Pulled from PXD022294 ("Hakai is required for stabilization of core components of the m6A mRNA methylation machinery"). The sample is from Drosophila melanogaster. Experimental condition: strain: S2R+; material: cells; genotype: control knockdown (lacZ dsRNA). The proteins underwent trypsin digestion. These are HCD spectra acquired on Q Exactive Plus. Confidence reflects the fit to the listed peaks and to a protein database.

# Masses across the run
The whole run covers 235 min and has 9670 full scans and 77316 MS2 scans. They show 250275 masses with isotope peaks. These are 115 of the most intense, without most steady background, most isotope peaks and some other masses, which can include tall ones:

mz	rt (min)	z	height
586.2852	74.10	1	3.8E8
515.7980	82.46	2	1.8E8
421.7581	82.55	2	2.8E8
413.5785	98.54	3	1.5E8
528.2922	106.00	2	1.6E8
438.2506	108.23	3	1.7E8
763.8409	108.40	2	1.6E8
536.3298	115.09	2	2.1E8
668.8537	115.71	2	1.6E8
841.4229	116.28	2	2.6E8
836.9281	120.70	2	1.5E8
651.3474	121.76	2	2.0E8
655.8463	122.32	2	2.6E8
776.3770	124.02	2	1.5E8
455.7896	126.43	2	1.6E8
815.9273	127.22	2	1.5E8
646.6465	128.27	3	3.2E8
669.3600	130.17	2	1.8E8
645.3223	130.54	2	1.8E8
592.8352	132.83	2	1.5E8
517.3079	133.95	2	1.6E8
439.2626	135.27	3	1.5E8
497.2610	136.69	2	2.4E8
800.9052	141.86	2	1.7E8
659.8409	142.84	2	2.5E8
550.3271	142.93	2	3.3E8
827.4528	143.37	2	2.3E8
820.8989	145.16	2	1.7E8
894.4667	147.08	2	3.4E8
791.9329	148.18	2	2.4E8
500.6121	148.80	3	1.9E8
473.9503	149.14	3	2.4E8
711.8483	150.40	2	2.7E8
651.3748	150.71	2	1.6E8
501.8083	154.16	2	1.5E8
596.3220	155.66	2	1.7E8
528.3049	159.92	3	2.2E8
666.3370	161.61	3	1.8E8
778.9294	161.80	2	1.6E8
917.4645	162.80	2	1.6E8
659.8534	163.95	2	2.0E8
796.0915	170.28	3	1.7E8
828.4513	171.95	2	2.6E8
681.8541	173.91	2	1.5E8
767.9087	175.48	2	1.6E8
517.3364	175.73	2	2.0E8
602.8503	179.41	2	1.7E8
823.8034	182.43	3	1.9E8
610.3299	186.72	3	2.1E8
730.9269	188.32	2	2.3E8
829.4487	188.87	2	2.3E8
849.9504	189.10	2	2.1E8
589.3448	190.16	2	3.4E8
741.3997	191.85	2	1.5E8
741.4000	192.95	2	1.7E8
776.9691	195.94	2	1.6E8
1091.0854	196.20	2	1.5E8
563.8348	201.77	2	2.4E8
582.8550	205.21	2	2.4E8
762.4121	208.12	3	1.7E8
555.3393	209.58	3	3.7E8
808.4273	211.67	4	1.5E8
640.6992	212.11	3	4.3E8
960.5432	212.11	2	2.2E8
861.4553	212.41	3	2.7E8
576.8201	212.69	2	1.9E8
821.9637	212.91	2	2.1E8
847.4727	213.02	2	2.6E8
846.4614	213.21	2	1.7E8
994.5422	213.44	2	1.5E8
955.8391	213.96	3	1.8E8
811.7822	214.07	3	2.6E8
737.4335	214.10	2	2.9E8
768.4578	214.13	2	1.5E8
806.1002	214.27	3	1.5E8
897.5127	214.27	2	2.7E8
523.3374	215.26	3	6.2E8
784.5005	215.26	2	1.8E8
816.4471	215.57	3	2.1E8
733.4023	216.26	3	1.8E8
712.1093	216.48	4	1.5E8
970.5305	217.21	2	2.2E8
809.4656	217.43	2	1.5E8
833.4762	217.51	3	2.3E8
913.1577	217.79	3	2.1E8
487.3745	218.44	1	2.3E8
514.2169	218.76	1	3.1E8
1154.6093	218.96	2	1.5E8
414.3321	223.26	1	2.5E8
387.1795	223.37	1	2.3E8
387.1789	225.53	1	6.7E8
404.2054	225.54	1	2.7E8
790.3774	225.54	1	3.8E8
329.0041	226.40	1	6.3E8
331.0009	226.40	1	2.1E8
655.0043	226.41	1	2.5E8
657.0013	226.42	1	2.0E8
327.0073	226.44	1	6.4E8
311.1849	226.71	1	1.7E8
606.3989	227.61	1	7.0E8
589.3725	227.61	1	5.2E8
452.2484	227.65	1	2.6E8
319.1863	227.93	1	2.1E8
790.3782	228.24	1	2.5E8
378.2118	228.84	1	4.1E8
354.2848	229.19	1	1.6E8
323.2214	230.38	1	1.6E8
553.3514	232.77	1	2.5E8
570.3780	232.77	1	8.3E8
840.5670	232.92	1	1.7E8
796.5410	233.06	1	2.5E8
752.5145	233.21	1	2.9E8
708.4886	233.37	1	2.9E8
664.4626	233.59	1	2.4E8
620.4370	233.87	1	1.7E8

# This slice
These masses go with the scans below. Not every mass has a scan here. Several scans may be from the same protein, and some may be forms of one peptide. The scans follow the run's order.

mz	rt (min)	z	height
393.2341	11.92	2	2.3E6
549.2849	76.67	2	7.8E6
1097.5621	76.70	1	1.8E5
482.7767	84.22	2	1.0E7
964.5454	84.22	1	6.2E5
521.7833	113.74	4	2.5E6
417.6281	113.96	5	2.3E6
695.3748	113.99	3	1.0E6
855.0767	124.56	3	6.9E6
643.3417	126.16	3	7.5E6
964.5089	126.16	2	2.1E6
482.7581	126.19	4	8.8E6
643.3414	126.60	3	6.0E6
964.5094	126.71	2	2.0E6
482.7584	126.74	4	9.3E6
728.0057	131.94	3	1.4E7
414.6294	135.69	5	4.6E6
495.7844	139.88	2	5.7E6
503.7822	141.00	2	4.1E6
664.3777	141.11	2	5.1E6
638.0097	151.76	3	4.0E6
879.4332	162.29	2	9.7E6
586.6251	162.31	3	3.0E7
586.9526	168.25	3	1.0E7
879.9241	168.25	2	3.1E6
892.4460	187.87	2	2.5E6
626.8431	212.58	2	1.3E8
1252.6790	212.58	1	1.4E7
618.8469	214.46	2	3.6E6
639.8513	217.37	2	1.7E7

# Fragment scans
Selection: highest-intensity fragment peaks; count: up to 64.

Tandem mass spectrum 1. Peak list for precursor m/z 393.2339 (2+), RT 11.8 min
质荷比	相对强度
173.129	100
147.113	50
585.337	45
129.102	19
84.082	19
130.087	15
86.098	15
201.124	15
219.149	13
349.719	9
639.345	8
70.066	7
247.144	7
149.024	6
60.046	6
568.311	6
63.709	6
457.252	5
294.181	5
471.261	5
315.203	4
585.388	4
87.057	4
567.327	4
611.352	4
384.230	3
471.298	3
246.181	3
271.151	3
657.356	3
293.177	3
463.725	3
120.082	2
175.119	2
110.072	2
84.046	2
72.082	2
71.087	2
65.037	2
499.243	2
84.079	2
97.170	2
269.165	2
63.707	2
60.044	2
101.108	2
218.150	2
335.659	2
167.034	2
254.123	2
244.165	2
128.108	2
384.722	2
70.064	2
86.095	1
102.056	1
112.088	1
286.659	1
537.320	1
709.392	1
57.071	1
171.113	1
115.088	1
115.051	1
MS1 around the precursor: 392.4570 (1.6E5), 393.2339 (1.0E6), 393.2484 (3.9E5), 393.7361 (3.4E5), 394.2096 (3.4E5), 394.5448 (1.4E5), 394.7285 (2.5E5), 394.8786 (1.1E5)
Interpreted peaks: y1 = 147.113; y2 = 218.150; y3 = 315.203; y4 = 471.298; y5 = 585.337; y5^2 = 293.177; y6^2 = 349.719; b2 = 201.124; b4 = 471.261; b5 = 568.311; b6 = 639.345; y1-H2O = 129.102; y1-NH3 = 130.087; a1 = 60.044; a2 = 173.129; p-H2O^2 = 384.230; p-NH3^2 = 384.722; NR internal = 271.151; imm. P = 70.064; imm. K-NH3 = 84.082; imm. L/I = 86.098; imm. N = 87.057; imm. K = 101.108; imm. R-NH3 = 112.088
Shortlist: {"SINRPAK": 0.99}
Source protein: Adipocyte plasma membrane-associated protein Hemomucin (Hmu, Q9VB46)

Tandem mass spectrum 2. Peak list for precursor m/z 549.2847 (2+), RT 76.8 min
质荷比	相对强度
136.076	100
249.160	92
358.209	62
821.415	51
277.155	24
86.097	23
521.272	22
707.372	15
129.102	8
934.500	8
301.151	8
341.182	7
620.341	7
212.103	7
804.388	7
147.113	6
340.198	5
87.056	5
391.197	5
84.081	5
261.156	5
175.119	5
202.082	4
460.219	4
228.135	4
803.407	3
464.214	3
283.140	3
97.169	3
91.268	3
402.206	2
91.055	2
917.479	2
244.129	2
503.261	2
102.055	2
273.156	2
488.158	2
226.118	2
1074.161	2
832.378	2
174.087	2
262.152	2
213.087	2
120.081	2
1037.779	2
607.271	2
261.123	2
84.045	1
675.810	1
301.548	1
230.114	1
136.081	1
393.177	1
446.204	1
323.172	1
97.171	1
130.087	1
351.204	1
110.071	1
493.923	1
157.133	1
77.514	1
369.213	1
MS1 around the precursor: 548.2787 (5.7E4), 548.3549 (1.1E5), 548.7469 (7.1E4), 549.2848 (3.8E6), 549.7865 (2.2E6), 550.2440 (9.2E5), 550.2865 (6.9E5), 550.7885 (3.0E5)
Interpreted peaks: y1 = 147.113; y2 = 261.156; y3 = 358.209; y4 = 521.272; y5 = 620.341; y6 = 707.372; y7 = 821.415; y8 = 934.500; b2 = 277.155; b3 = 391.197; y1-H2O = 129.102; y1-NH3 = 130.087; y2-NH3 = 244.129; y3-H2O = 340.198; y3-NH3 = 341.182; y4-H2O = 503.261; y7-H2O = 803.407; y7-NH3 = 804.388; y7-H2O^2 = 402.206; y8-NH3 = 917.479; b4-H2O = 460.219; a2 = 249.160; NS-CO internal = 174.087; NS internal = 202.082; PN internal = 212.103; LN internal = 228.135; YP internal = 261.123; NSV-H2O internal = 283.140; NSV internal = 301.151; NSVY internal = 464.214; imm. K-NH3 = 84.081; imm. L/I = 86.097; imm. N = 87.056; imm. Y = 136.076
Shortlist: {"YLNSVYPNK": 0.99}
Source protein: Adipocyte plasma membrane-associated protein Hemomucin (Hmu, Q9VB46)

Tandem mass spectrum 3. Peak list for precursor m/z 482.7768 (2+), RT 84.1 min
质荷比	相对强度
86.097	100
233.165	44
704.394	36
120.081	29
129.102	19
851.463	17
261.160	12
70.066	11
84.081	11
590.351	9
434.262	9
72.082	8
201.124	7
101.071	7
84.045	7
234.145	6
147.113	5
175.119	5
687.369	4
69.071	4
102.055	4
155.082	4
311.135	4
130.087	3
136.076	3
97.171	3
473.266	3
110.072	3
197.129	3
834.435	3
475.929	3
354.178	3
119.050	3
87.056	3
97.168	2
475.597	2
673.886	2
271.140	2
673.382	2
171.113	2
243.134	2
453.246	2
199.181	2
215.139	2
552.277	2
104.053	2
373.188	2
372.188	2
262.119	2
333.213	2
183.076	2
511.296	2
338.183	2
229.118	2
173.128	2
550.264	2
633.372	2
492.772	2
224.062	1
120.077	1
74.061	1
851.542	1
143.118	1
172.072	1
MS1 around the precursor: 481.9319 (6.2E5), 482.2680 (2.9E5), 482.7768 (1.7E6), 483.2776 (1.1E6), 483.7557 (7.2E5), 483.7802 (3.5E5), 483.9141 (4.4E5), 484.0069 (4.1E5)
Interpreted peaks: y1 = 147.113; y2 = 234.145; y3 = 333.213; y4 = 434.262; y6 = 590.351; y7 = 704.394; y8 = 851.463; b2 = 261.160; y1-H2O = 129.102; y1-NH3 = 130.087; y7-NH3 = 687.369; y8-NH3 = 834.435; a2 = 233.165; NG internal = 172.072; VT-CO internal = 173.128; VT internal = 201.124; FN internal = 262.119; NGV internal = 271.140; NGVT internal = 372.188; imm. V = 72.082; imm. T = 74.061; imm. K-NH3 = 84.081; imm. L/I = 86.097; imm. N = 87.056; imm. F = 120.081
Shortlist: {"IFNGVTVSK": 0.99}
Source protein: Adipocyte plasma membrane-associated protein Hemomucin (Hmu, Q9VB46)

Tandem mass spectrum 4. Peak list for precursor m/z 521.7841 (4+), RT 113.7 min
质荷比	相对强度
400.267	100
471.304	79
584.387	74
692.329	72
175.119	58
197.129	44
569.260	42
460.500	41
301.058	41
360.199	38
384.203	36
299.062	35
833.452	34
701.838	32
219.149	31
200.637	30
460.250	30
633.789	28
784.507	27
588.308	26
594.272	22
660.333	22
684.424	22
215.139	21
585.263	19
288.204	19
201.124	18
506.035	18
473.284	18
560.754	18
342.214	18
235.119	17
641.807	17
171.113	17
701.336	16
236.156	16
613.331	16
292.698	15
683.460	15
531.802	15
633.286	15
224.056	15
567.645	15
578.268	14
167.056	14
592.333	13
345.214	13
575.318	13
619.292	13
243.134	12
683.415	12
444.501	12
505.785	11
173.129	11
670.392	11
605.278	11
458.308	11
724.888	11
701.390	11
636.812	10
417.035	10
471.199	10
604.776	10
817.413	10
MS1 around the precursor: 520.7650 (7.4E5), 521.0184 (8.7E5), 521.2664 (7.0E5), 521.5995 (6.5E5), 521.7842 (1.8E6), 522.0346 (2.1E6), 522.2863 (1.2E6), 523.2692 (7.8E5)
Interpreted peaks: y1 = 175.119; y3 = 400.267; y3^2 = 200.637; y4 = 471.304; y4^2 = 236.156; y5 = 584.387; y5^2 = 292.698; y6 = 683.460; y7 = 784.507; y15^3 = 567.645; y16^3 = 613.331; y16^4 = 460.250; b3 = 384.203; b10^2 = 594.272; b12^2 = 701.336; b10-H2O^2 = 585.263; b11-H2O^2 = 641.807; b12-H2O^2 = 692.329; a2 = 219.149; p-CH4SO^4 = 505.785; SI-CO internal = 173.129; IT-H2O internal = 197.129; SI internal = 201.124; IT internal = 215.139; y16^4 M+1 = 460.500; p-CH4SO^4 M+1 = 506.035
Shortlist: {"FVHFVGHM[+15.9949]ESITVLAPKR": 0.99}
Source protein: Adipocyte plasma membrane-associated protein Hemomucin (Hmu, Q9VB46)
Likely also present: AYHEHIGGAGSGAGLLDIGGAR, 4+, precursor 520.52. Ions: y4 = 360.199; y5 = 473.284; y6 = 588.308; y7 = 701.390

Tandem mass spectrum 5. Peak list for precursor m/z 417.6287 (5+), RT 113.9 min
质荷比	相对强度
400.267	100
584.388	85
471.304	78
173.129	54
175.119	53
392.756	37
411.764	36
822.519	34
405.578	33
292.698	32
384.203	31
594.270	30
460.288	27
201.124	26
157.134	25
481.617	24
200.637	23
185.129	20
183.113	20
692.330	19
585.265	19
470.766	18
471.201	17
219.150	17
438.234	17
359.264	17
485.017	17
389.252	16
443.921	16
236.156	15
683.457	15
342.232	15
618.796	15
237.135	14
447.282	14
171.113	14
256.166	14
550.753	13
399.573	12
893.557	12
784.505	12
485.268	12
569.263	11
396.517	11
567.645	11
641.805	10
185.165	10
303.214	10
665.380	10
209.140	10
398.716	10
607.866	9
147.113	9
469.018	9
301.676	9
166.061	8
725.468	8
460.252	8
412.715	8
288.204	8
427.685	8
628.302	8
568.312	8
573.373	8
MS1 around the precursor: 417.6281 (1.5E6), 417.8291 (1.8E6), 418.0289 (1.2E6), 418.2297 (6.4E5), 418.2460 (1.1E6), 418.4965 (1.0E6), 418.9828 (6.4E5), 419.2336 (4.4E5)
Same neutral mass as scan 4, at another charge and at about the same time. The peaks in common include that scan's y3^2, y4, y4^2, y5, y5^2, y6, y7 and y15^3.
Interpreted peaks: y1 = 175.119; y2 = 303.214; y3 = 400.267; y3^2 = 200.637; y4 = 471.304; y4^2 = 236.156; y5 = 584.388; y5^2 = 292.698; y6 = 683.457; y6^2 = 342.232; y7 = 784.505; y7^2 = 392.756; y15^3 = 567.645; b3 = 384.203; b7^2 = 412.715; b9^2 = 550.753; b10^2 = 594.270; b10^3 = 396.517; b10-H2O^2 = 585.265; b11-H2O^2 = 641.805; b12-H2O^2 = 692.330; a2 = 219.150; LA-CO internal = 157.134; SI-CO internal = 173.129; SI-H2O internal = 183.113; LA internal = 185.129; SI internal = 201.124; VH-CO internal = 209.140; VH internal = 237.135
Shortlist: {"FVHFVGHM[+15.9949]ESITVLAPKR": 0.99}
Source protein: Adipocyte plasma membrane-associated protein Hemomucin (Hmu, Q9VB46)

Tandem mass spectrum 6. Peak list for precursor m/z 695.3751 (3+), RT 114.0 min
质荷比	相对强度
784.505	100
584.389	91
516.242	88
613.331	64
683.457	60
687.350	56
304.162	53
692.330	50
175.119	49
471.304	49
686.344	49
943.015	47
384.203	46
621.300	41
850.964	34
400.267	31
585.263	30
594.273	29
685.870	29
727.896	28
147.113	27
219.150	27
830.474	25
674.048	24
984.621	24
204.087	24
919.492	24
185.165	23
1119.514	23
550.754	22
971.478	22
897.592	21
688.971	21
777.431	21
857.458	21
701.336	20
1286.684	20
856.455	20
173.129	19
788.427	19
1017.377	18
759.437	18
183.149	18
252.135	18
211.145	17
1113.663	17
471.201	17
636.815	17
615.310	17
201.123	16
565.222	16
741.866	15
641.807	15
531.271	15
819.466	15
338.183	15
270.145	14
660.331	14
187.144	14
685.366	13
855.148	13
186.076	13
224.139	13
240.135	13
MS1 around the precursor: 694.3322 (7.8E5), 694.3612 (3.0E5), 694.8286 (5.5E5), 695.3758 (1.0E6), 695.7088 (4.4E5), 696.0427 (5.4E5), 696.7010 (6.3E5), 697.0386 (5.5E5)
Same neutral mass as scan 5, in a different charge state and at about the same time. Shared peaks include scan 5's b9^2, b10^2, y1, y3, y4, y5, y6 and y7.
Interpreted peaks: y1 = 175.119; y3 = 400.267; y4 = 471.304; y5 = 584.389; y6 = 683.457; y7 = 784.505; y8 = 897.592; y9 = 984.621; y10 = 1113.663; y13^2 = 727.896; y14^2 = 777.431; y15^2 = 850.964; y16^2 = 919.492; y16^3 = 613.331; b3 = 384.203; b4 = 531.271; b9^2 = 550.754; b10^2 = 594.273; b12^2 = 701.336; b10-H2O^2 = 585.263; b11-H2O^2 = 641.807; b12-H2O^2 = 692.330; b13-H2O^2 = 741.866; a2 = 219.150; p-CH4SO^3 = 674.048; SI-CO internal = 173.129; SI internal = 201.123
Shortlist: {"FVHFVGHM[+15.9949]ESITVLAPKR": 0.99}
Source protein: Adipocyte plasma membrane-associated protein Hemomucin (Hmu, Q9VB46)

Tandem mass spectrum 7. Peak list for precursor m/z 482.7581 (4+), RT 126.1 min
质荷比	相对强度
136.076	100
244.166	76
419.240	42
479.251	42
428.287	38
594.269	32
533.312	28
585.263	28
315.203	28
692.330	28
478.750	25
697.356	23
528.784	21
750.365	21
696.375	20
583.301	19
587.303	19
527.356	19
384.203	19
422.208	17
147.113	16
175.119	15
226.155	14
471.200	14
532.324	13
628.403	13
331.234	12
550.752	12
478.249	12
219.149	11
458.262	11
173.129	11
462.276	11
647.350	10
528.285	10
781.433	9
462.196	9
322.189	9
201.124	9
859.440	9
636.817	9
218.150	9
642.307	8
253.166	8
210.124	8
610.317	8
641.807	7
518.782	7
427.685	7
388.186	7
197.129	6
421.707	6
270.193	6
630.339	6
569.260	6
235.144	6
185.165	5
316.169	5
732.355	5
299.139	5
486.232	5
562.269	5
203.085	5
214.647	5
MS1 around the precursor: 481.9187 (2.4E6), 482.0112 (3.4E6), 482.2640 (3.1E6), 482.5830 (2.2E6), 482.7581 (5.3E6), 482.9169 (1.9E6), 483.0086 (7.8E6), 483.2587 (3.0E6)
Compared with scan 6, the neutral mass is about 156.10 Da lighter. Recurring here: scan 6's b3, b9^2 and b10^2. Moved by the same mass: scan 6's y3 to 244.166 (y2 here), y4 to 315.203 (y3 here), y5 to 428.287 (y4 here), y6 to 527.356 (y5 here), y7 to 628.403 (y6 here).
Interpreted peaks: y1 = 147.113; y2 = 244.166; y3 = 315.203; y4 = 428.287; y4^2 = 214.647; y5 = 527.356; y6 = 628.403; b3 = 384.203; b5 = 630.339; b8^2 = 486.232; b9^2 = 550.752; b10^2 = 594.269; y2-H2O = 226.155; b10-H2O^2 = 585.263; b11-H2O^2 = 641.807; b12-H2O^2 = 692.330; a2 = 219.149; b11-H2O^2 M+1 = 642.307
Shortlist: {"FVHFVGHM[+15.9949]ESITVLAPK": 0.99}
Source protein: Adipocyte plasma membrane-associated protein Hemomucin (Hmu, Q9VB46)
Likely also present: KSEIEYYAMLAK, 3+, precursor 482.58. Ions: y2 = 218.150; y3 = 331.234; b4 = 458.262; y4 = 462.276; y5 = 533.312; b5 = 587.303; y6 = 696.375; b6 = 750.365; y7 = 859.440

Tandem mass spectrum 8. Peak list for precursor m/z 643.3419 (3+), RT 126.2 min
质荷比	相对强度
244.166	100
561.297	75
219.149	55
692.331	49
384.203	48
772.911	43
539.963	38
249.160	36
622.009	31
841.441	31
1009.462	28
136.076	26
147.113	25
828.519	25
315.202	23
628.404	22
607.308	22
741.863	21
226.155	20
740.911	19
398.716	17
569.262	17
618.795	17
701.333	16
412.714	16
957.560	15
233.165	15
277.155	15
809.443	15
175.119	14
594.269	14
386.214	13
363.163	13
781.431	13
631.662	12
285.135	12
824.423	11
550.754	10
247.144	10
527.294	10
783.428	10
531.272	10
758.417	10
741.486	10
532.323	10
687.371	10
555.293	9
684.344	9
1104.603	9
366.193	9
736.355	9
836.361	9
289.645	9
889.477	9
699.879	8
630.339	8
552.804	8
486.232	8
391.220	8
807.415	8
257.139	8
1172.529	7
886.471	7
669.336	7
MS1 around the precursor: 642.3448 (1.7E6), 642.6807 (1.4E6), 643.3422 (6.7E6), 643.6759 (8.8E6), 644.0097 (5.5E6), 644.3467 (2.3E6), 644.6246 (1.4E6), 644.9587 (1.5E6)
Same neutral mass as scan 7, in a different charge state and at about the same time. Recurring here: that scan's b5, b8^2, b9^2, b10^2, y1, y2, y3 and y6.
Interpreted peaks: y1 = 147.113; y2 = 244.166; y3 = 315.202; y6 = 628.404; y7 = 741.486; y8 = 828.519; y9 = 957.560; y10 = 1104.603; y10^2 = 552.804; y14^2 = 772.911; y15^2 = 841.441; y15^3 = 561.297; b2 = 247.144; b3 = 384.203; b4 = 531.272; b5 = 630.339; b7 = 824.423; b7^2 = 412.714; b8^2 = 486.232; b9^2 = 550.754; b10^2 = 594.269; b12^2 = 701.333; b14^2 = 807.415; y2-H2O = 226.155; y14-CH4SO^2 = 740.911; y15-CH4SO^2 = 809.443; b3-H2O = 366.193; b12-H2O^2 = 692.331; b13-H2O^2 = 741.863; a2 = 219.149; p-CH4SO^3 = 622.009; HF-CO internal = 257.139; HF internal = 285.135
Shortlist: {"FVHFVGHM[+15.9949]ESITVLAPK": 0.99}
Source protein: Adipocyte plasma membrane-associated protein Hemomucin (Hmu, Q9VB46)

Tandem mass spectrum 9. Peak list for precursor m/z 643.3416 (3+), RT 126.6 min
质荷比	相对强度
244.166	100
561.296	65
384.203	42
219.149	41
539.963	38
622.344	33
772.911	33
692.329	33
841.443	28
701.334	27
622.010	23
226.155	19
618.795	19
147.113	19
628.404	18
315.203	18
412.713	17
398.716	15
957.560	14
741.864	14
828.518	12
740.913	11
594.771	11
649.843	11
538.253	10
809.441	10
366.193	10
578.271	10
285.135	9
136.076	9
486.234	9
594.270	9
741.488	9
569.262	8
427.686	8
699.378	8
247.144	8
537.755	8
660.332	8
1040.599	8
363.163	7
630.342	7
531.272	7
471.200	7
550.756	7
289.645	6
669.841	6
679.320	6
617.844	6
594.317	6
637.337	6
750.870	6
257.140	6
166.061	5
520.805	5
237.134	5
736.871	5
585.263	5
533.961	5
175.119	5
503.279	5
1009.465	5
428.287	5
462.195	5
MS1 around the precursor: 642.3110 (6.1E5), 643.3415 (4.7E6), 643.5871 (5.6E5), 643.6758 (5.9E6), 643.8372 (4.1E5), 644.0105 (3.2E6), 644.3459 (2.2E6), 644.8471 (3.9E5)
The same neutral mass as scan 7, in a different charge state. Shared peaks include that scan's b8^2, b9^2, b10^2, y1, y2, y3, y4 and y6.
Interpreted peaks: y1 = 147.113; y2 = 244.166; y3 = 315.203; y4 = 428.287; y6 = 628.404; y7 = 741.488; y8 = 828.518; y9 = 957.560; y12^2 = 649.843; y13^2 = 699.378; y14^2 = 772.911; y15^2 = 841.443; y15^3 = 561.296; y16^3 = 594.317; b2 = 247.144; b3 = 384.203; b4 = 531.272; b5 = 630.342; b7^2 = 412.713; b8^2 = 486.234; b9^2 = 550.756; b10^2 = 594.270; b12^2 = 701.334; b13^2 = 750.870; y2-H2O = 226.155; y10-CH4SO = 1040.599; y12-CH4SO^2 = 617.844; y14-CH4SO^2 = 740.913; y15-CH4SO^2 = 809.441; b3-H2O = 366.193; b10-H2O^2 = 585.263; b12-H2O^2 = 692.329; b13-H2O^2 = 741.864; a2 = 219.149; a4 = 503.279; p-CH4SO^3 = 622.010; p-H2O^3 = 637.337; VH internal = 237.134; HF-CO internal = 257.140; HF internal = 285.135; b10^2 M+1 = 594.771; p-CH4SO^3 M+1 = 622.344
Shortlist: {"FVHFVGHM[+15.9949]ESITVLAPK": 0.99}
Source protein: Adipocyte plasma membrane-associated protein Hemomucin (Hmu, Q9VB46)

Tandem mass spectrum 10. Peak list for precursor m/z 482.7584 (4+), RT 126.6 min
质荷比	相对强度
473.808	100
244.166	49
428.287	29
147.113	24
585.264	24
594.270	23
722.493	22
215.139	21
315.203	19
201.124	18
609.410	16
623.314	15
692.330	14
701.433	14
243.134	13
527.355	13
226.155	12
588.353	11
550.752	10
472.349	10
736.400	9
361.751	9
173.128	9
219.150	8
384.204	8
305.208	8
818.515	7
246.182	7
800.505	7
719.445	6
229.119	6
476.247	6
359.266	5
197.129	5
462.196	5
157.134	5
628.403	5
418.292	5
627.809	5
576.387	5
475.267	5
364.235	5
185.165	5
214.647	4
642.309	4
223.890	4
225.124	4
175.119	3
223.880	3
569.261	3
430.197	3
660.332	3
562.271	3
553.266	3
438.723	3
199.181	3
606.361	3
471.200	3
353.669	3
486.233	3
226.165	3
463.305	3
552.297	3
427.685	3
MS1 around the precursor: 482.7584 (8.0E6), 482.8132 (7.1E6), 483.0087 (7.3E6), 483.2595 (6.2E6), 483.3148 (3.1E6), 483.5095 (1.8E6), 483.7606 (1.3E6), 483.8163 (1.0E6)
Same neutral mass as scan 8, at another charge and at about the same time. The peaks in common include that scan's b3, b8^2, b9^2, b10^2, y1, y2, y3 and y6.
Interpreted peaks: y1 = 147.113; y2 = 244.166; y3 = 315.203; y4 = 428.287; y4^2 = 214.647; y5 = 527.355; y6 = 628.403; b3 = 384.204; b8^2 = 486.233; b9^2 = 550.752; b10^2 = 594.270; y2-H2O = 226.155; b10-H2O^2 = 585.264; b12-H2O^2 = 692.330; a2 = 219.150
Shortlist: {"FVHFVGHM[+15.9949]ESITVLAPK": 0.99}
Source protein: Adipocyte plasma membrane-associated protein Hemomucin (Hmu, Q9VB46)
Likely also present: ELLHLLVK, 2+, precursor 482.81. Ions: b2 = 243.134; y2 = 246.182; y3 = 359.266; y4 = 472.349; b5 = 606.361; y5 = 609.410; b6 = 719.445; y6 = 722.493; b7 = 818.515

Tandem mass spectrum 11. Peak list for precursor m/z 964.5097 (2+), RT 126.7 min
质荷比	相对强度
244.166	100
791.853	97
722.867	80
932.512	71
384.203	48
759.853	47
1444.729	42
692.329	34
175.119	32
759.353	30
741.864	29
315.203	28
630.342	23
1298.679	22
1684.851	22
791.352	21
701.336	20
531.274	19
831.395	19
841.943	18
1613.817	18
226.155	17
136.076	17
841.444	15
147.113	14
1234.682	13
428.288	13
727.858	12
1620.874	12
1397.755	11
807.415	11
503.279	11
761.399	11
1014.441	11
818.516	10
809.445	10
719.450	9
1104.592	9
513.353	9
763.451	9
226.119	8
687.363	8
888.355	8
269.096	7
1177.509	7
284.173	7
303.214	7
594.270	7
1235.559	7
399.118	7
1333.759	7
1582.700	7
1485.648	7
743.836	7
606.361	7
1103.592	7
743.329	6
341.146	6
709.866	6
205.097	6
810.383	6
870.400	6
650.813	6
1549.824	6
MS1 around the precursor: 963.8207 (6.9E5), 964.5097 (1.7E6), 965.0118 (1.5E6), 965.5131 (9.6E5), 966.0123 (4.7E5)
Same neutral mass as scan 10, at another charge and at about the same time. Shared peaks include scan 10's b3, b10^2, y1, y2, y3 and y4.
Interpreted peaks: y1 = 147.113; y2 = 244.166; y3 = 315.203; y4 = 428.288; y10 = 1104.592; y12 = 1298.679; y13 = 1397.755; y15^2 = 841.444; b3 = 384.203; b4 = 531.274; b5 = 630.342; b6 = 687.363; b10^2 = 594.270; b11^2 = 650.813; b12^2 = 701.336; b14 = 1613.817; b14^2 = 807.415; b15 = 1684.851; y2-H2O = 226.155; y12-CH4SO = 1234.682; y15-CH4SO^2 = 809.445; b12-H2O^2 = 692.329; b13-H2O^2 = 741.864; b14-CH4SO = 1549.824; a4 = 503.279; p-CH4SO^2 = 932.512; y15^2 M+1 = 841.943
Shortlist: {"FVHFVGHM[+15.9949]ESITVLAPK": 0.99}
Source protein: Adipocyte plasma membrane-associated protein Hemomucin (Hmu, Q9VB46)

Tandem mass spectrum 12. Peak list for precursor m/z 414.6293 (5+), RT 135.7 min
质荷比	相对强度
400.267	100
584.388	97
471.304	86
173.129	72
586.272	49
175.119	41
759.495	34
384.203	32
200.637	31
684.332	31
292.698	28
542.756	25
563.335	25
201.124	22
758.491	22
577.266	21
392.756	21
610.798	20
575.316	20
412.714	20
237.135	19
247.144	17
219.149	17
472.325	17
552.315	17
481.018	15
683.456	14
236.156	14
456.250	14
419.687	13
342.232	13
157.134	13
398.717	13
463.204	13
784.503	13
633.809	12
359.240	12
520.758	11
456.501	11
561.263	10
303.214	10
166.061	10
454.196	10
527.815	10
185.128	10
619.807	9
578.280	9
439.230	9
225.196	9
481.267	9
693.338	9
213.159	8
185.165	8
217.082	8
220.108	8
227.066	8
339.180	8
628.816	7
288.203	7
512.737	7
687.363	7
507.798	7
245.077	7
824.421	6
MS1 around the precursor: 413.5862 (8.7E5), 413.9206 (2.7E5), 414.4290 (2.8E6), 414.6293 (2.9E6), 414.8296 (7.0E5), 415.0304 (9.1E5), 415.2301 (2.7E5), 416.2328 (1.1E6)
Interpreted peaks: y1 = 175.119; y2 = 303.214; y3 = 400.267; y3^2 = 200.637; y4 = 471.304; y4^2 = 236.156; y5 = 584.388; y5^2 = 292.698; y6 = 683.456; y6^2 = 342.232; y7 = 784.503; y7^2 = 392.756; b2 = 247.144; b3 = 384.203; b6 = 687.363; b7 = 824.421; b7^2 = 412.714; b9^2 = 542.756; b10^2 = 586.272; b12^2 = 693.338; b10-H2O^2 = 577.266; b11-H2O^2 = 633.809; b12-H2O^2 = 684.332; a2 = 219.149; LA-CO internal = 157.134; SI-CO internal = 173.129; LA internal = 185.128; VL-CO internal = 185.165; SI internal = 201.124; VL internal = 213.159; ES internal = 217.082; VH internal = 237.135
Shortlist: {"FVHFVGHMESITVLAPKR selected as M+1": 0.99}
Source protein: Adipocyte plasma membrane-associated protein Hemomucin (Hmu, Q9VB46)

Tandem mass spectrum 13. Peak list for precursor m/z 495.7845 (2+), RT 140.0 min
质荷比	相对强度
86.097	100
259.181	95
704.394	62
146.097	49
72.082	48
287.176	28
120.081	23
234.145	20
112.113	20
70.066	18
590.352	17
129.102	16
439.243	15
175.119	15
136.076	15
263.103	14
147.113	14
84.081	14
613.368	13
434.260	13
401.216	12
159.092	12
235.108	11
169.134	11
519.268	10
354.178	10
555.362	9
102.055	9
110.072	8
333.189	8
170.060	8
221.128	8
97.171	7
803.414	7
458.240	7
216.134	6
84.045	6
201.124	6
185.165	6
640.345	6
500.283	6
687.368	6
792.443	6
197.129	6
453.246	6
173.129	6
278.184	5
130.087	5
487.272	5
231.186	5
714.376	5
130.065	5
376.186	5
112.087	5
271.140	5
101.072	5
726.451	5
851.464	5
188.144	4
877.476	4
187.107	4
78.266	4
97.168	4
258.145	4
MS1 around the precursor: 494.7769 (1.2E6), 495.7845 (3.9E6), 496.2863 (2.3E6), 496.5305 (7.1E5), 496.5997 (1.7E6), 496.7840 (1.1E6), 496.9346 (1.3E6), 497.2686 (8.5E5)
Relative to scan 3, this peptide measures about 26.02 Da heavier. Shared peaks include scan 3's y1, y2, y4, y6, y7 and y8. Moved by the same mass: that scan's b2 to 287.176.
Interpreted peaks: y1 = 147.113; y2 = 234.145; y4 = 434.260; y6 = 590.352; y7 = 704.394; y8 = 851.464; b2 = 287.176; b3 = 401.216; b4 = 458.240; y1-H2O = 129.102; y1-NH3 = 130.087; y2-H2O = 216.134; y7-NH3 = 687.368; b6-H2O = 640.345; a1 = 112.113; a2 = 259.181; p-NH3^2 = 487.272; VT-CO internal = 173.129; VS internal = 187.107; VT internal = 201.124; GVT internal = 258.145; NGV internal = 271.140; imm. V = 72.082; imm. K-NH3 = 84.081; imm. L/I = 86.097; imm. F = 120.081
Shortlist: {"[+26.0157]-IFNGVTVSK": 0.75}
Source protein: Adipocyte plasma membrane-associated protein Hemomucin (Hmu, Q9VB46), if the peptide is right

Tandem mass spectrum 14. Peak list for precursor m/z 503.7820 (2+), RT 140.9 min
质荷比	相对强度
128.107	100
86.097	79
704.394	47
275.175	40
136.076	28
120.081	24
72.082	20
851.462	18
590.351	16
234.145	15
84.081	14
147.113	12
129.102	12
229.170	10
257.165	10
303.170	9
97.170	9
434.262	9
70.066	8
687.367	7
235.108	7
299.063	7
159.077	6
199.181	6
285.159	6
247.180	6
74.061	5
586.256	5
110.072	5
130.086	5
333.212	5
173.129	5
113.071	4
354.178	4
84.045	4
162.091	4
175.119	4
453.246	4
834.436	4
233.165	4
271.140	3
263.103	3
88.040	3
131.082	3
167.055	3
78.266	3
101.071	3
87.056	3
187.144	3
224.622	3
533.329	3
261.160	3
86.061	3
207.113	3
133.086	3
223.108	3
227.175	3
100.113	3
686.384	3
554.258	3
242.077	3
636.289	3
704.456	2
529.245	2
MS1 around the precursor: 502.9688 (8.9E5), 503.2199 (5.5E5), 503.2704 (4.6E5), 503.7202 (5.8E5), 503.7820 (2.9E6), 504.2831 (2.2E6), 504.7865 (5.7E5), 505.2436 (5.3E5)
Relative to scan 3, this peptide measures about 42.01 Da heavier. Recurring here: scan 3's y1, y2, y3, y4, y6, y7 and y8. Moved by the same mass: scan 3's b2 to 303.170.
Interpreted peaks: y1 = 147.113; y2 = 234.145; y3 = 333.212; y4 = 434.262; y5 = 533.329; y6 = 590.351; y7 = 704.394; y8 = 851.462; b2 = 303.170; y1-H2O = 129.102; y1-NH3 = 130.086; y7-H2O = 686.384; y7-NH3 = 687.367; y8-NH3 = 834.436; b2-H2O = 285.159; a1 = 128.107; a2 = 275.175; NGV internal = 271.140; imm. V = 72.082; imm. T = 74.061; imm. K-NH3 = 84.081; imm. L/I = 86.097; imm. N = 87.056; imm. F = 120.081
Shortlist: {"[+42.0106]-IFNGVTVSK": 0.75}
Source protein: Adipocyte plasma membrane-associated protein Hemomucin (Hmu, Q9VB46), if the peptide is right

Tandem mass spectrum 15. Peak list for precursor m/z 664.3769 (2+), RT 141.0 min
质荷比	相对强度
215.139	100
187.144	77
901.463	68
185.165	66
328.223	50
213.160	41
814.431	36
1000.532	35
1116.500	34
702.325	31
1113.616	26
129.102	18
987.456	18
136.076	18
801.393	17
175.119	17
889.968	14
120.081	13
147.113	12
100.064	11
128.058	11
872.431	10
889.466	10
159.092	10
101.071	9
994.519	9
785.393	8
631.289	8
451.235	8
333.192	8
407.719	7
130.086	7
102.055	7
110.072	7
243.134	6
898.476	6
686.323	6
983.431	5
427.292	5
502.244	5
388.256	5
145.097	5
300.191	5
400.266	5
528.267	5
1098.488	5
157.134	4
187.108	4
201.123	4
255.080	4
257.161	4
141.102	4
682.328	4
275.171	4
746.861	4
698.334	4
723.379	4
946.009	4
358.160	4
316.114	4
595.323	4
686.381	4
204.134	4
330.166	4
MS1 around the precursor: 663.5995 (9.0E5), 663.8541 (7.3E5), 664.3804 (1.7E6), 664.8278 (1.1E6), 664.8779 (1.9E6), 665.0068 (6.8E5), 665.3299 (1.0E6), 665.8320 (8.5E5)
Interpreted peaks: y1 = 147.113; y2 = 204.134; y3 = 275.171; y4 = 388.256; y8 = 814.431; y8^2 = 407.719; y9 = 901.463; y9^2 = 451.235; y10 = 1000.532; y11 = 1113.616; b2 = 215.139; b3 = 328.223; b4 = 427.292; y1-H2O = 129.102; y1-NH3 = 130.086; y2-NH3 = 187.108; y3-H2O = 257.161; a2 = 187.144; LV-CO internal = 185.165; LV internal = 213.160; EL internal = 243.134; LVS internal = 300.191; imm. E = 102.055
Shortlist: {"TLLVSPAQ[+0.9840]ELAGK": 0.95}
Source protein: Adipocyte plasma membrane-associated protein Hemomucin (Hmu, Q9VB46)

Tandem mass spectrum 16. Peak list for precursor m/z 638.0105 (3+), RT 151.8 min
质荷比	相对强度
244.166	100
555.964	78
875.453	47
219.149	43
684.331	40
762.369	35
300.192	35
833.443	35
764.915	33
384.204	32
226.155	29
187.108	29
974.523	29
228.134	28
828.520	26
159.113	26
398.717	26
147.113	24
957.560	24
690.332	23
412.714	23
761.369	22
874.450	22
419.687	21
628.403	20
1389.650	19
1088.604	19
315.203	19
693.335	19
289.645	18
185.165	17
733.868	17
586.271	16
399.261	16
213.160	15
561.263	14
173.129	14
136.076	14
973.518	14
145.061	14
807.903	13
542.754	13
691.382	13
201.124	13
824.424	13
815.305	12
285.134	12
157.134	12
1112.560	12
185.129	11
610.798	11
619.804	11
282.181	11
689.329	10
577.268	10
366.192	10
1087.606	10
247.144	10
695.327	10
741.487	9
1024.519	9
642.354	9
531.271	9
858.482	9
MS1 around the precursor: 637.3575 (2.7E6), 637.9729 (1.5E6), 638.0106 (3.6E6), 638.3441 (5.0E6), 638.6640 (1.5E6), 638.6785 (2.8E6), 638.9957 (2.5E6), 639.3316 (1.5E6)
Against scan 9, the neutral mass is about 15.99 Da lighter. The peaks in common include scan 9's b7^2, y1, y2, y3, y6, y7, y8 and y9. Shifted by that mass, divided by the ion's charge: scan 9's b9^2 to 542.754, b10^2 to 586.271, b12^2 to 693.335, y13^2 to 691.382, y14^2 to 764.915.
Interpreted peaks: y1 = 147.113; y2 = 244.166; y3 = 315.203; y6 = 628.403; y7 = 741.487; y8 = 828.520; y9 = 957.560; y10 = 1088.604; y13^2 = 691.382; y14^2 = 764.915; y15^2 = 833.443; y15^3 = 555.964; b2 = 247.144; b3 = 384.204; b4 = 531.271; b7 = 824.424; b7^2 = 412.714; b9^2 = 542.754; b10^2 = 586.271; b12^2 = 693.335; y2-H2O = 226.155; b3-H2O = 366.192; b10-H2O^2 = 577.268; b12-H2O^2 = 684.331; b13-H2O^2 = 733.868; b16-H2O^2 = 874.450; a2 = 219.149; LA-CO internal = 157.134; SI-CO internal = 173.129; LA internal = 185.129; VL-CO internal = 185.165; SI internal = 201.124; VL internal = 213.160; LAP internal = 282.181; HF internal = 285.134
Shortlist: {"FVHFVGHMESITVLAPK": 0.99}
Source protein: Adipocyte plasma membrane-associated protein Hemomucin (Hmu, Q9VB46)

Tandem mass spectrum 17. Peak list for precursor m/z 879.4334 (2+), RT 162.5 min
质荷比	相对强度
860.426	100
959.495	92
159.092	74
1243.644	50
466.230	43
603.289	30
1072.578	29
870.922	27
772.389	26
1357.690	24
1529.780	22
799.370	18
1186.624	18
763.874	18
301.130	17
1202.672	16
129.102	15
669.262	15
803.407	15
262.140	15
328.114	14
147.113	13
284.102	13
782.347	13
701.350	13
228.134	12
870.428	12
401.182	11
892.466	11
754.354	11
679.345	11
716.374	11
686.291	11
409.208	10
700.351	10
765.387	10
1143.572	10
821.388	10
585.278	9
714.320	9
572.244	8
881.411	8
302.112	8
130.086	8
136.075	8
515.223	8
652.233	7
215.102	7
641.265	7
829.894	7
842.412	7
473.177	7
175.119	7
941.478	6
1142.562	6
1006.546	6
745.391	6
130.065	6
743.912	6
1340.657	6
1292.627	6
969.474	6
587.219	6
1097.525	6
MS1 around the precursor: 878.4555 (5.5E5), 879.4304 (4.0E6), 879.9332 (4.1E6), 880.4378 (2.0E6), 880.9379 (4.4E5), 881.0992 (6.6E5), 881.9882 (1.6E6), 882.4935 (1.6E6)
Interpreted peaks: y1 = 147.113; y2 = 262.140; y3 = 409.208; y4 = 466.230; y5 = 603.289; y6 = 716.374; y7 = 803.407; y8 = 860.426; y9 = 959.495; y10 = 1072.578; y11 = 1186.624; y12 = 1243.644; y13 = 1357.690; y13^2 = 679.345; y14^2 = 772.389; y15^2 = 829.894; b2 = 215.102; b3 = 401.182; b4 = 515.223; b5 = 572.244; b6 = 686.291; b7 = 799.370; b12 = 1292.627; y1-H2O = 129.102; y1-NH3 = 130.086; y5-H2O = 585.278; y8-H2O = 842.412; y9-H2O = 941.478; y13-NH3 = 1340.657; y14-NH3^2 = 763.874; y15-NH3^2 = 821.388; b6-NH3 = 669.262; b7-NH3 = 782.347; b8-NH3 = 881.411; p-H2O^2 = 870.428; p-NH3^2 = 870.922; NI internal = 228.134; WN internal = 301.130; DW internal = 302.112; DWNG internal = 473.177; imm. W = 159.092
Shortlist: {"VDWNGNIVGSLHGFDK": 0.99}
Source protein: Adipocyte plasma membrane-associated protein Hemomucin (Hmu, Q9VB46)

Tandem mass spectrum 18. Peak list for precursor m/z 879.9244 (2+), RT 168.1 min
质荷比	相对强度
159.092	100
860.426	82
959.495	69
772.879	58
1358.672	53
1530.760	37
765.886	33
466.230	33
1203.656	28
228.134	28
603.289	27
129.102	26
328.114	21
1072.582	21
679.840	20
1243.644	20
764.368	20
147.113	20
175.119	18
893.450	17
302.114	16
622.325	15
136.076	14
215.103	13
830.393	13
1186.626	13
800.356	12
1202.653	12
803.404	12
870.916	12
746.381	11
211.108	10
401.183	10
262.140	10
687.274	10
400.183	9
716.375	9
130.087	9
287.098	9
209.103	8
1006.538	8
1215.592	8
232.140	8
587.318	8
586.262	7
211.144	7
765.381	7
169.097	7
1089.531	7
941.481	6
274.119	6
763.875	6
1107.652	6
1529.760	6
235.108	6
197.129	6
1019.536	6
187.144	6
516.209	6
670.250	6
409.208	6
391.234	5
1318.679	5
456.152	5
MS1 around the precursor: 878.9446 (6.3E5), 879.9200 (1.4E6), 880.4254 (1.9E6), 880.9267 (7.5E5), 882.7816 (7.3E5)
Compared with scan 17, the neutral mass is about 0.98 Da heavier. Recurring here: scan 17's y5, y6, y7, y8, y9, y10, y11 and y12. Moved by the same mass, divided by the ion's charge: scan 17's b4 to 516.209, b6 to 687.274, b7 to 800.356, y13 to 1358.672, y13^2 to 679.840.
Interpreted peaks: y1 = 147.113; y2 = 262.140; y3 = 409.208; y4 = 466.230; y5 = 603.289; y6 = 716.375; y7 = 803.404; y8 = 860.426; y9 = 959.495; y10 = 1072.582; y11 = 1186.626; y12 = 1243.644; y12^2 = 622.325; y13 = 1358.672; y13^2 = 679.840; y14^2 = 772.879; y15^2 = 830.393; b2 = 215.103; b3 = 401.183; b4 = 516.209; b6 = 687.274; b7 = 800.356; y1-H2O = 129.102; y1-NH3 = 130.087; y5-NH3 = 586.262; y9-H2O = 941.481; y14-H2O^2 = 763.875; y14-NH3^2 = 764.368; b6-NH3 = 670.250; p-H2O^2 = 870.916; NI internal = 228.134; DW-CO internal = 274.119; N[+0.9840]GN internal = 287.098; DW internal = 302.114; N[+0.9840]GNI internal = 400.183; imm. W = 159.092
Shortlist: {"VDWN[+0.9840]GNIVGSLHGFDK": 0.99}
Source protein: Adipocyte plasma membrane-associated protein Hemomucin (Hmu, Q9VB46)

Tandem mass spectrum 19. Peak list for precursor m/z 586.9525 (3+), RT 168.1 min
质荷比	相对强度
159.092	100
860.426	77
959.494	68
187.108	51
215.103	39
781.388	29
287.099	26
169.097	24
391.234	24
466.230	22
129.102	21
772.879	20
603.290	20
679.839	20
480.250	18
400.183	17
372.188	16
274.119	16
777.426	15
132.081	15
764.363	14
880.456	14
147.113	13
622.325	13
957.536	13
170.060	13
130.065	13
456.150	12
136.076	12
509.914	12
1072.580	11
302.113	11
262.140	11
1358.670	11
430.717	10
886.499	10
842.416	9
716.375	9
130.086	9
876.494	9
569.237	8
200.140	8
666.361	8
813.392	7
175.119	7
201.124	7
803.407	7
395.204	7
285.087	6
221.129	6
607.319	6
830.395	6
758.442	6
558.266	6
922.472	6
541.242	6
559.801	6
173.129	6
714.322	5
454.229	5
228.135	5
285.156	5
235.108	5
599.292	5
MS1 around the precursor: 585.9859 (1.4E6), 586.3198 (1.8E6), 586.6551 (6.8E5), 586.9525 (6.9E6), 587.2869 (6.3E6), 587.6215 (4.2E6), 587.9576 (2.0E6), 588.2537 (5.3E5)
The same neutral mass as scan 18, at another charge and at about the same time. Shared peaks include that scan's y8, y9, y10, y12^2, y13, y13^2, y14^2 and y15^2.
Interpreted peaks: y1 = 147.113; y2 = 262.140; y4 = 466.230; y5 = 603.290; y6 = 716.375; y7 = 803.407; y8 = 860.426; y8^2 = 430.717; y9 = 959.494; y9^2 = 480.250; y10 = 1072.580; y12^2 = 622.325; y13 = 1358.670; y13^2 = 679.839; y14^2 = 772.879; y15^2 = 830.395; b2 = 215.103; y1-H2O = 129.102; y1-NH3 = 130.086; y8-H2O = 842.416; y14-NH3^2 = 764.363; a2 = 187.108; SL-CO internal = 173.129; NI-CO internal = 200.140; SL internal = 201.124; NI internal = 228.135; DW-CO internal = 274.119; GNI internal = 285.156; N[+0.9840]GN internal = 287.099; DW internal = 302.113; GSLH internal = 395.204; N[+0.9840]GNI internal = 400.183; imm. W = 159.092
Shortlist: {"VDWN[+0.9840]GNIVGSLHGFDK": 0.98}
Source protein: Adipocyte plasma membrane-associated protein Hemomucin (Hmu, Q9VB46)

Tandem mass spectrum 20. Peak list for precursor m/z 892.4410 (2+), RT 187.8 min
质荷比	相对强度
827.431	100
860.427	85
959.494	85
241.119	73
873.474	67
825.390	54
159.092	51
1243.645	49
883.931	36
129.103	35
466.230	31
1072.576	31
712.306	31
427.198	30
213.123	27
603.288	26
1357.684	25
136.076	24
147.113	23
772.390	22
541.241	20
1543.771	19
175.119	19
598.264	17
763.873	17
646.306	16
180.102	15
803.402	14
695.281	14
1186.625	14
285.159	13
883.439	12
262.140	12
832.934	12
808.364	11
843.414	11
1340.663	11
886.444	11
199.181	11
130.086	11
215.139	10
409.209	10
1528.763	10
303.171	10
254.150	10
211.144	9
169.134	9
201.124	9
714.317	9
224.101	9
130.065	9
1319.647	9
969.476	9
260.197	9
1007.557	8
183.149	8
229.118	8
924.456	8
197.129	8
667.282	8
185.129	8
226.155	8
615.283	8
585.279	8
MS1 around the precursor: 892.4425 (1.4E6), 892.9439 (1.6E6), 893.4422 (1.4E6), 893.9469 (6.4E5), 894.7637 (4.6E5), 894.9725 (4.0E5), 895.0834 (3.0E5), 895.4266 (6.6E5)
Relative to scan 17, the neutral mass is about 26.02 Da heavier. Shared peaks include that scan's y7, y8, y9, y10, y11, y12, y13 and y14^2. Moved by the same mass: that scan's b2 to 241.119, b3 to 427.198, b4 to 541.241, b5 to 598.264, b6 to 712.306.
Interpreted peaks: y1 = 147.113; y2 = 262.140; y3 = 409.209; y4 = 466.230; y5 = 603.288; y7 = 803.402; y8 = 860.427; y9 = 959.494; y10 = 1072.576; y11 = 1186.625; y12 = 1243.645; y13 = 1357.684; y14 = 1543.771; y14^2 = 772.390; b2 = 241.119; b3 = 427.198; b4 = 541.241; b5 = 598.264; b6 = 712.306; b7 = 825.390; b8 = 924.456; y1-H2O = 129.103; y1-NH3 = 130.086; y5-H2O = 585.279; y13-NH3 = 1340.663; y14-NH3^2 = 763.873; b6-NH3 = 695.281; b7-NH3 = 808.364; a2 = 213.123; p-H2O^2 = 883.439; p-NH3^2 = 883.931; SL internal = 201.124; imm. W = 159.092
Shortlist: {"[+26.0157]-VDWNGNIVGSLHGFDK": 0.80}
Source protein: Adipocyte plasma membrane-associated protein Hemomucin (Hmu, Q9VB46), if the peptide is right

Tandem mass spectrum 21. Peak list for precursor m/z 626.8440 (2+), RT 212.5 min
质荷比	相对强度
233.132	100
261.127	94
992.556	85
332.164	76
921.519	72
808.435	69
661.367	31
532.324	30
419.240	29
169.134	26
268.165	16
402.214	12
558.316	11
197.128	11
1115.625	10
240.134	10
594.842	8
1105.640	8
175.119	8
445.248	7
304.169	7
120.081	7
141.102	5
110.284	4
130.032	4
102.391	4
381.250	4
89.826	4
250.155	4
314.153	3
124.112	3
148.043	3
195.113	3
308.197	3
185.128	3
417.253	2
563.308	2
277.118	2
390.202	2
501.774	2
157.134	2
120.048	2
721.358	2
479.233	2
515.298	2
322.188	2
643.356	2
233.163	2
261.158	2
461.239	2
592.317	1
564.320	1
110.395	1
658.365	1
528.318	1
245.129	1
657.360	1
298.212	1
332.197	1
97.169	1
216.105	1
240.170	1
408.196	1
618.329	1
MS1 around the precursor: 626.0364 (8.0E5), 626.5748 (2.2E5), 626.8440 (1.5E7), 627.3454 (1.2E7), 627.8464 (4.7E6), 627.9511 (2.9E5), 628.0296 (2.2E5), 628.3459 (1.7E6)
Interpreted peaks: y1 = 175.119; y2 = 322.188; y3 = 419.240; y4 = 532.324; y5 = 661.367; y6 = 808.435; y7 = 921.519; y8 = 992.556; y9 = 1105.640; b2 = 261.127; b3 = 332.164; b4 = 445.248; b5 = 592.317; b6 = 721.358; y3-NH3 = 402.214; y4-NH3 = 515.298; y5-H2O = 643.356; b2-CH4SO = 197.128; b3-CH4SO = 268.165; b3-H2O = 314.153; b4-CH4SO = 381.250; b5-CH4SO = 528.318; b6-CH4SO = 657.360; a1 = 120.048; a2 = 233.132; a3 = 304.169; a4 = 417.253; a5 = 564.320; p-CH4SO^2 = 594.842; p-NH3^2 = 618.329; LA-CO internal = 157.134; LA internal = 185.128; LF-CO internal = 233.163; PF internal = 245.129; LF internal = 261.158; FE internal = 277.118; LAL internal = 298.212; ALF internal = 332.197; LFE internal = 390.202; ALFE internal = 461.239; imm. F = 120.081
Shortlist: {"M[+15.9949]LALFELPFR": 0.99}
Source protein: Adipocyte plasma membrane-associated protein Hemomucin (Hmu, Q9VB46)

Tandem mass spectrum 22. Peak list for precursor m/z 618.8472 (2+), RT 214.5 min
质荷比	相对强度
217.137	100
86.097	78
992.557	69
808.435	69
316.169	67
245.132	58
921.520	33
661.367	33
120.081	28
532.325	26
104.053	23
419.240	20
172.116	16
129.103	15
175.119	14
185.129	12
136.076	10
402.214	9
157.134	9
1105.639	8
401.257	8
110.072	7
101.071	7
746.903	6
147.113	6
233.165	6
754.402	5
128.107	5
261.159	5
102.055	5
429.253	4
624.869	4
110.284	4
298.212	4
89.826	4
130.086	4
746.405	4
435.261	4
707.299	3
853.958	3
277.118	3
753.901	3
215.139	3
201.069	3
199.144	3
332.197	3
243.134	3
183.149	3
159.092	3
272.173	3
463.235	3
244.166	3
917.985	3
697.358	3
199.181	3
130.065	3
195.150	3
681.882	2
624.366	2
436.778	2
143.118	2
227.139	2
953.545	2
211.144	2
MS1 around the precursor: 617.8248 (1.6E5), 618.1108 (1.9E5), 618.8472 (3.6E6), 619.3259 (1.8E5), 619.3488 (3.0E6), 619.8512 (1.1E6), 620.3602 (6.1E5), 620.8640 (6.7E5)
Against scan 21, the neutral mass is about 15.99 Da lighter. Shared peaks include that scan's y1, y3, y4, y5, y6, y7, y8 and y9. Shifted by that mass: that scan's b2 to 245.132, b3 to 316.169, b4 to 429.253.
Interpreted peaks: y1 = 175.119; y3 = 419.240; y4 = 532.325; y5 = 661.367; y6 = 808.435; y7 = 921.520; y8 = 992.557; y9 = 1105.639; b2 = 245.132; b3 = 316.169; b4 = 429.253; y3-NH3 = 402.214; a2 = 217.137; a4 = 401.257; LA-CO internal = 157.134; LP-CO internal = 183.149; LA internal = 185.129; LP internal = 211.144; EL-CO internal = 215.139; LF-CO internal = 233.165; EL internal = 243.134; LF internal = 261.159; FE internal = 277.118; LAL internal = 298.212; ALF internal = 332.197; imm. L/I = 86.097; imm. E = 102.055; imm. M = 104.053; imm. F = 120.081
Shortlist: {"MLALFELPFR": 0.90}
Source protein: Adipocyte plasma membrane-associated protein Hemomucin (Hmu, Q9VB46)

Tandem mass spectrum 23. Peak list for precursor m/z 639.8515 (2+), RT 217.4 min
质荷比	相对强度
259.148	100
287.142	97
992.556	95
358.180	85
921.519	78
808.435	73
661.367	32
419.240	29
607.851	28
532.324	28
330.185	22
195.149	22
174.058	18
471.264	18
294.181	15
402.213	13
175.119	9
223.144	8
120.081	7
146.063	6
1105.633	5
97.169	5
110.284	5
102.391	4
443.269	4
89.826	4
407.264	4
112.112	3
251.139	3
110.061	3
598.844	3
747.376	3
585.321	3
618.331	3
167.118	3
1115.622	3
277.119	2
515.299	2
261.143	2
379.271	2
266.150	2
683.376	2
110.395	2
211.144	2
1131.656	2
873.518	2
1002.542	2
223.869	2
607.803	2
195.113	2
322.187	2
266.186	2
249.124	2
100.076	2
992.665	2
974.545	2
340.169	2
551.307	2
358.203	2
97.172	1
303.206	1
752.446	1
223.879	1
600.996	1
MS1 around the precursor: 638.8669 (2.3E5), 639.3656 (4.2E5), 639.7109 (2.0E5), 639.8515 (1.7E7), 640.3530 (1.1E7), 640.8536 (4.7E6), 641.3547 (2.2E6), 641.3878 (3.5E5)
Compared with scan 21, this peptide measures about 26.01 Da heavier. Shared peaks include that scan's y2, y3, y4, y5, y6, y7, y8 and y9. Moved by the same mass: scan 21's b2 to 287.142, b3 to 358.180, b4 to 471.264, b5 to 618.331, b6 to 747.376.
Interpreted peaks: y1 = 175.119; y2 = 322.187; y3 = 419.240; y4 = 532.324; y5 = 661.367; y6 = 808.435; y7 = 921.519; y8 = 992.556; y9 = 1105.633; b1 = 174.058; b2 = 287.142; b3 = 358.180; b4 = 471.264; b5 = 618.331; b6 = 747.376; y3-NH3 = 402.213; y4-NH3 = 515.299; y8-H2O = 974.545; b2-CH4SO = 223.144; b3-CH4SO = 294.181; b3-H2O = 340.169; b4-CH4SO = 407.264; b6-CH4SO = 683.376; a1 = 146.063; a2 = 259.148; a3 = 330.185; a4 = 443.269; p-CH4SO^2 = 607.851; LP internal = 211.144; FE-CO internal = 249.124; FE internal = 277.119; imm. F = 120.081
Shortlist: {"[+26.0157]-M[+15.9949]LALFELPFR": 0.90}
Source protein: Adipocyte plasma membrane-associated protein Hemomucin (Hmu, Q9VB46)

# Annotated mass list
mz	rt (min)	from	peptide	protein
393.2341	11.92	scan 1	SINRPAK	Hmu
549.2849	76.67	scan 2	YLNSVYPNK	Hmu
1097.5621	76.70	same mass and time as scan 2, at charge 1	YLNSVYPNK	Hmu
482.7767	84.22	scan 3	IFNGVTVSK	Hmu
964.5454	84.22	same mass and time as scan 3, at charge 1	IFNGVTVSK	Hmu
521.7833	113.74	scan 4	FVHFVGHM[+15.9949]ESITVLAPKR	Hmu
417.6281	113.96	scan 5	FVHFVGHM[+15.9949]ESITVLAPKR	Hmu
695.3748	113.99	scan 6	FVHFVGHM[+15.9949]ESITVLAPKR	Hmu
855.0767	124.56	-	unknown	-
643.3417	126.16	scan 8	FVHFVGHM[+15.9949]ESITVLAPK	Hmu
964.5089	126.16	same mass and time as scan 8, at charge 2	FVHFVGHM[+15.9949]ESITVLAPK	Hmu
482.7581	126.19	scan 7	FVHFVGHM[+15.9949]ESITVLAPK	Hmu
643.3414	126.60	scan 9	FVHFVGHM[+15.9949]ESITVLAPK	Hmu
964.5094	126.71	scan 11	FVHFVGHM[+15.9949]ESITVLAPK	Hmu
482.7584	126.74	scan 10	FVHFVGHM[+15.9949]ESITVLAPK	Hmu
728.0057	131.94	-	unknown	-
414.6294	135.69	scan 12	FVHFVGHMESITVLAPKR selected as M+1	Hmu
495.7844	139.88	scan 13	[+26.0157]-IFNGVTVSK (uncertain)	Hmu, if the peptide is right
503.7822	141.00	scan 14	[+42.0106]-IFNGVTVSK (uncertain)	Hmu, if the peptide is right
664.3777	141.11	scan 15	TLLVSPAQ[+0.9840]ELAGK	Hmu
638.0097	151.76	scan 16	FVHFVGHMESITVLAPK	Hmu
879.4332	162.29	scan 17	VDWNGNIVGSLHGFDK	Hmu
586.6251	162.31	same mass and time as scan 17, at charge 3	VDWNGNIVGSLHGFDK	Hmu
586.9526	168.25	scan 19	VDWN[+0.9840]GNIVGSLHGFDK	Hmu
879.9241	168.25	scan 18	VDWN[+0.9840]GNIVGSLHGFDK	Hmu
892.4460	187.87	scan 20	[+26.0157]-VDWNGNIVGSLHGFDK (uncertain)	Hmu, if the peptide is right
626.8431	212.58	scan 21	M[+15.9949]LALFELPFR	Hmu
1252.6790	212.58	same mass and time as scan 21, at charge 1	M[+15.9949]LALFELPFR	Hmu
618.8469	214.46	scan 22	MLALFELPFR	Hmu
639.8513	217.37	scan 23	[+26.0157]-M[+15.9949]LALFELPFR	Hmu

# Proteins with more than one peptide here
- Scans 1, 2, 3, 4, 5, 6, 7, 8, 9, 10, 11, 12, 15, 16, 17, 18, 19, 21, 22 and 23: 8 peptides of Adipocyte plasma membrane-associated protein Hemomucin (Hmu, Q9VB46). These scans cover residues 151-179, 317-335, 340-357 and 363-378 of its 579 residues. Scans 13, 14 and 20 may belong here too.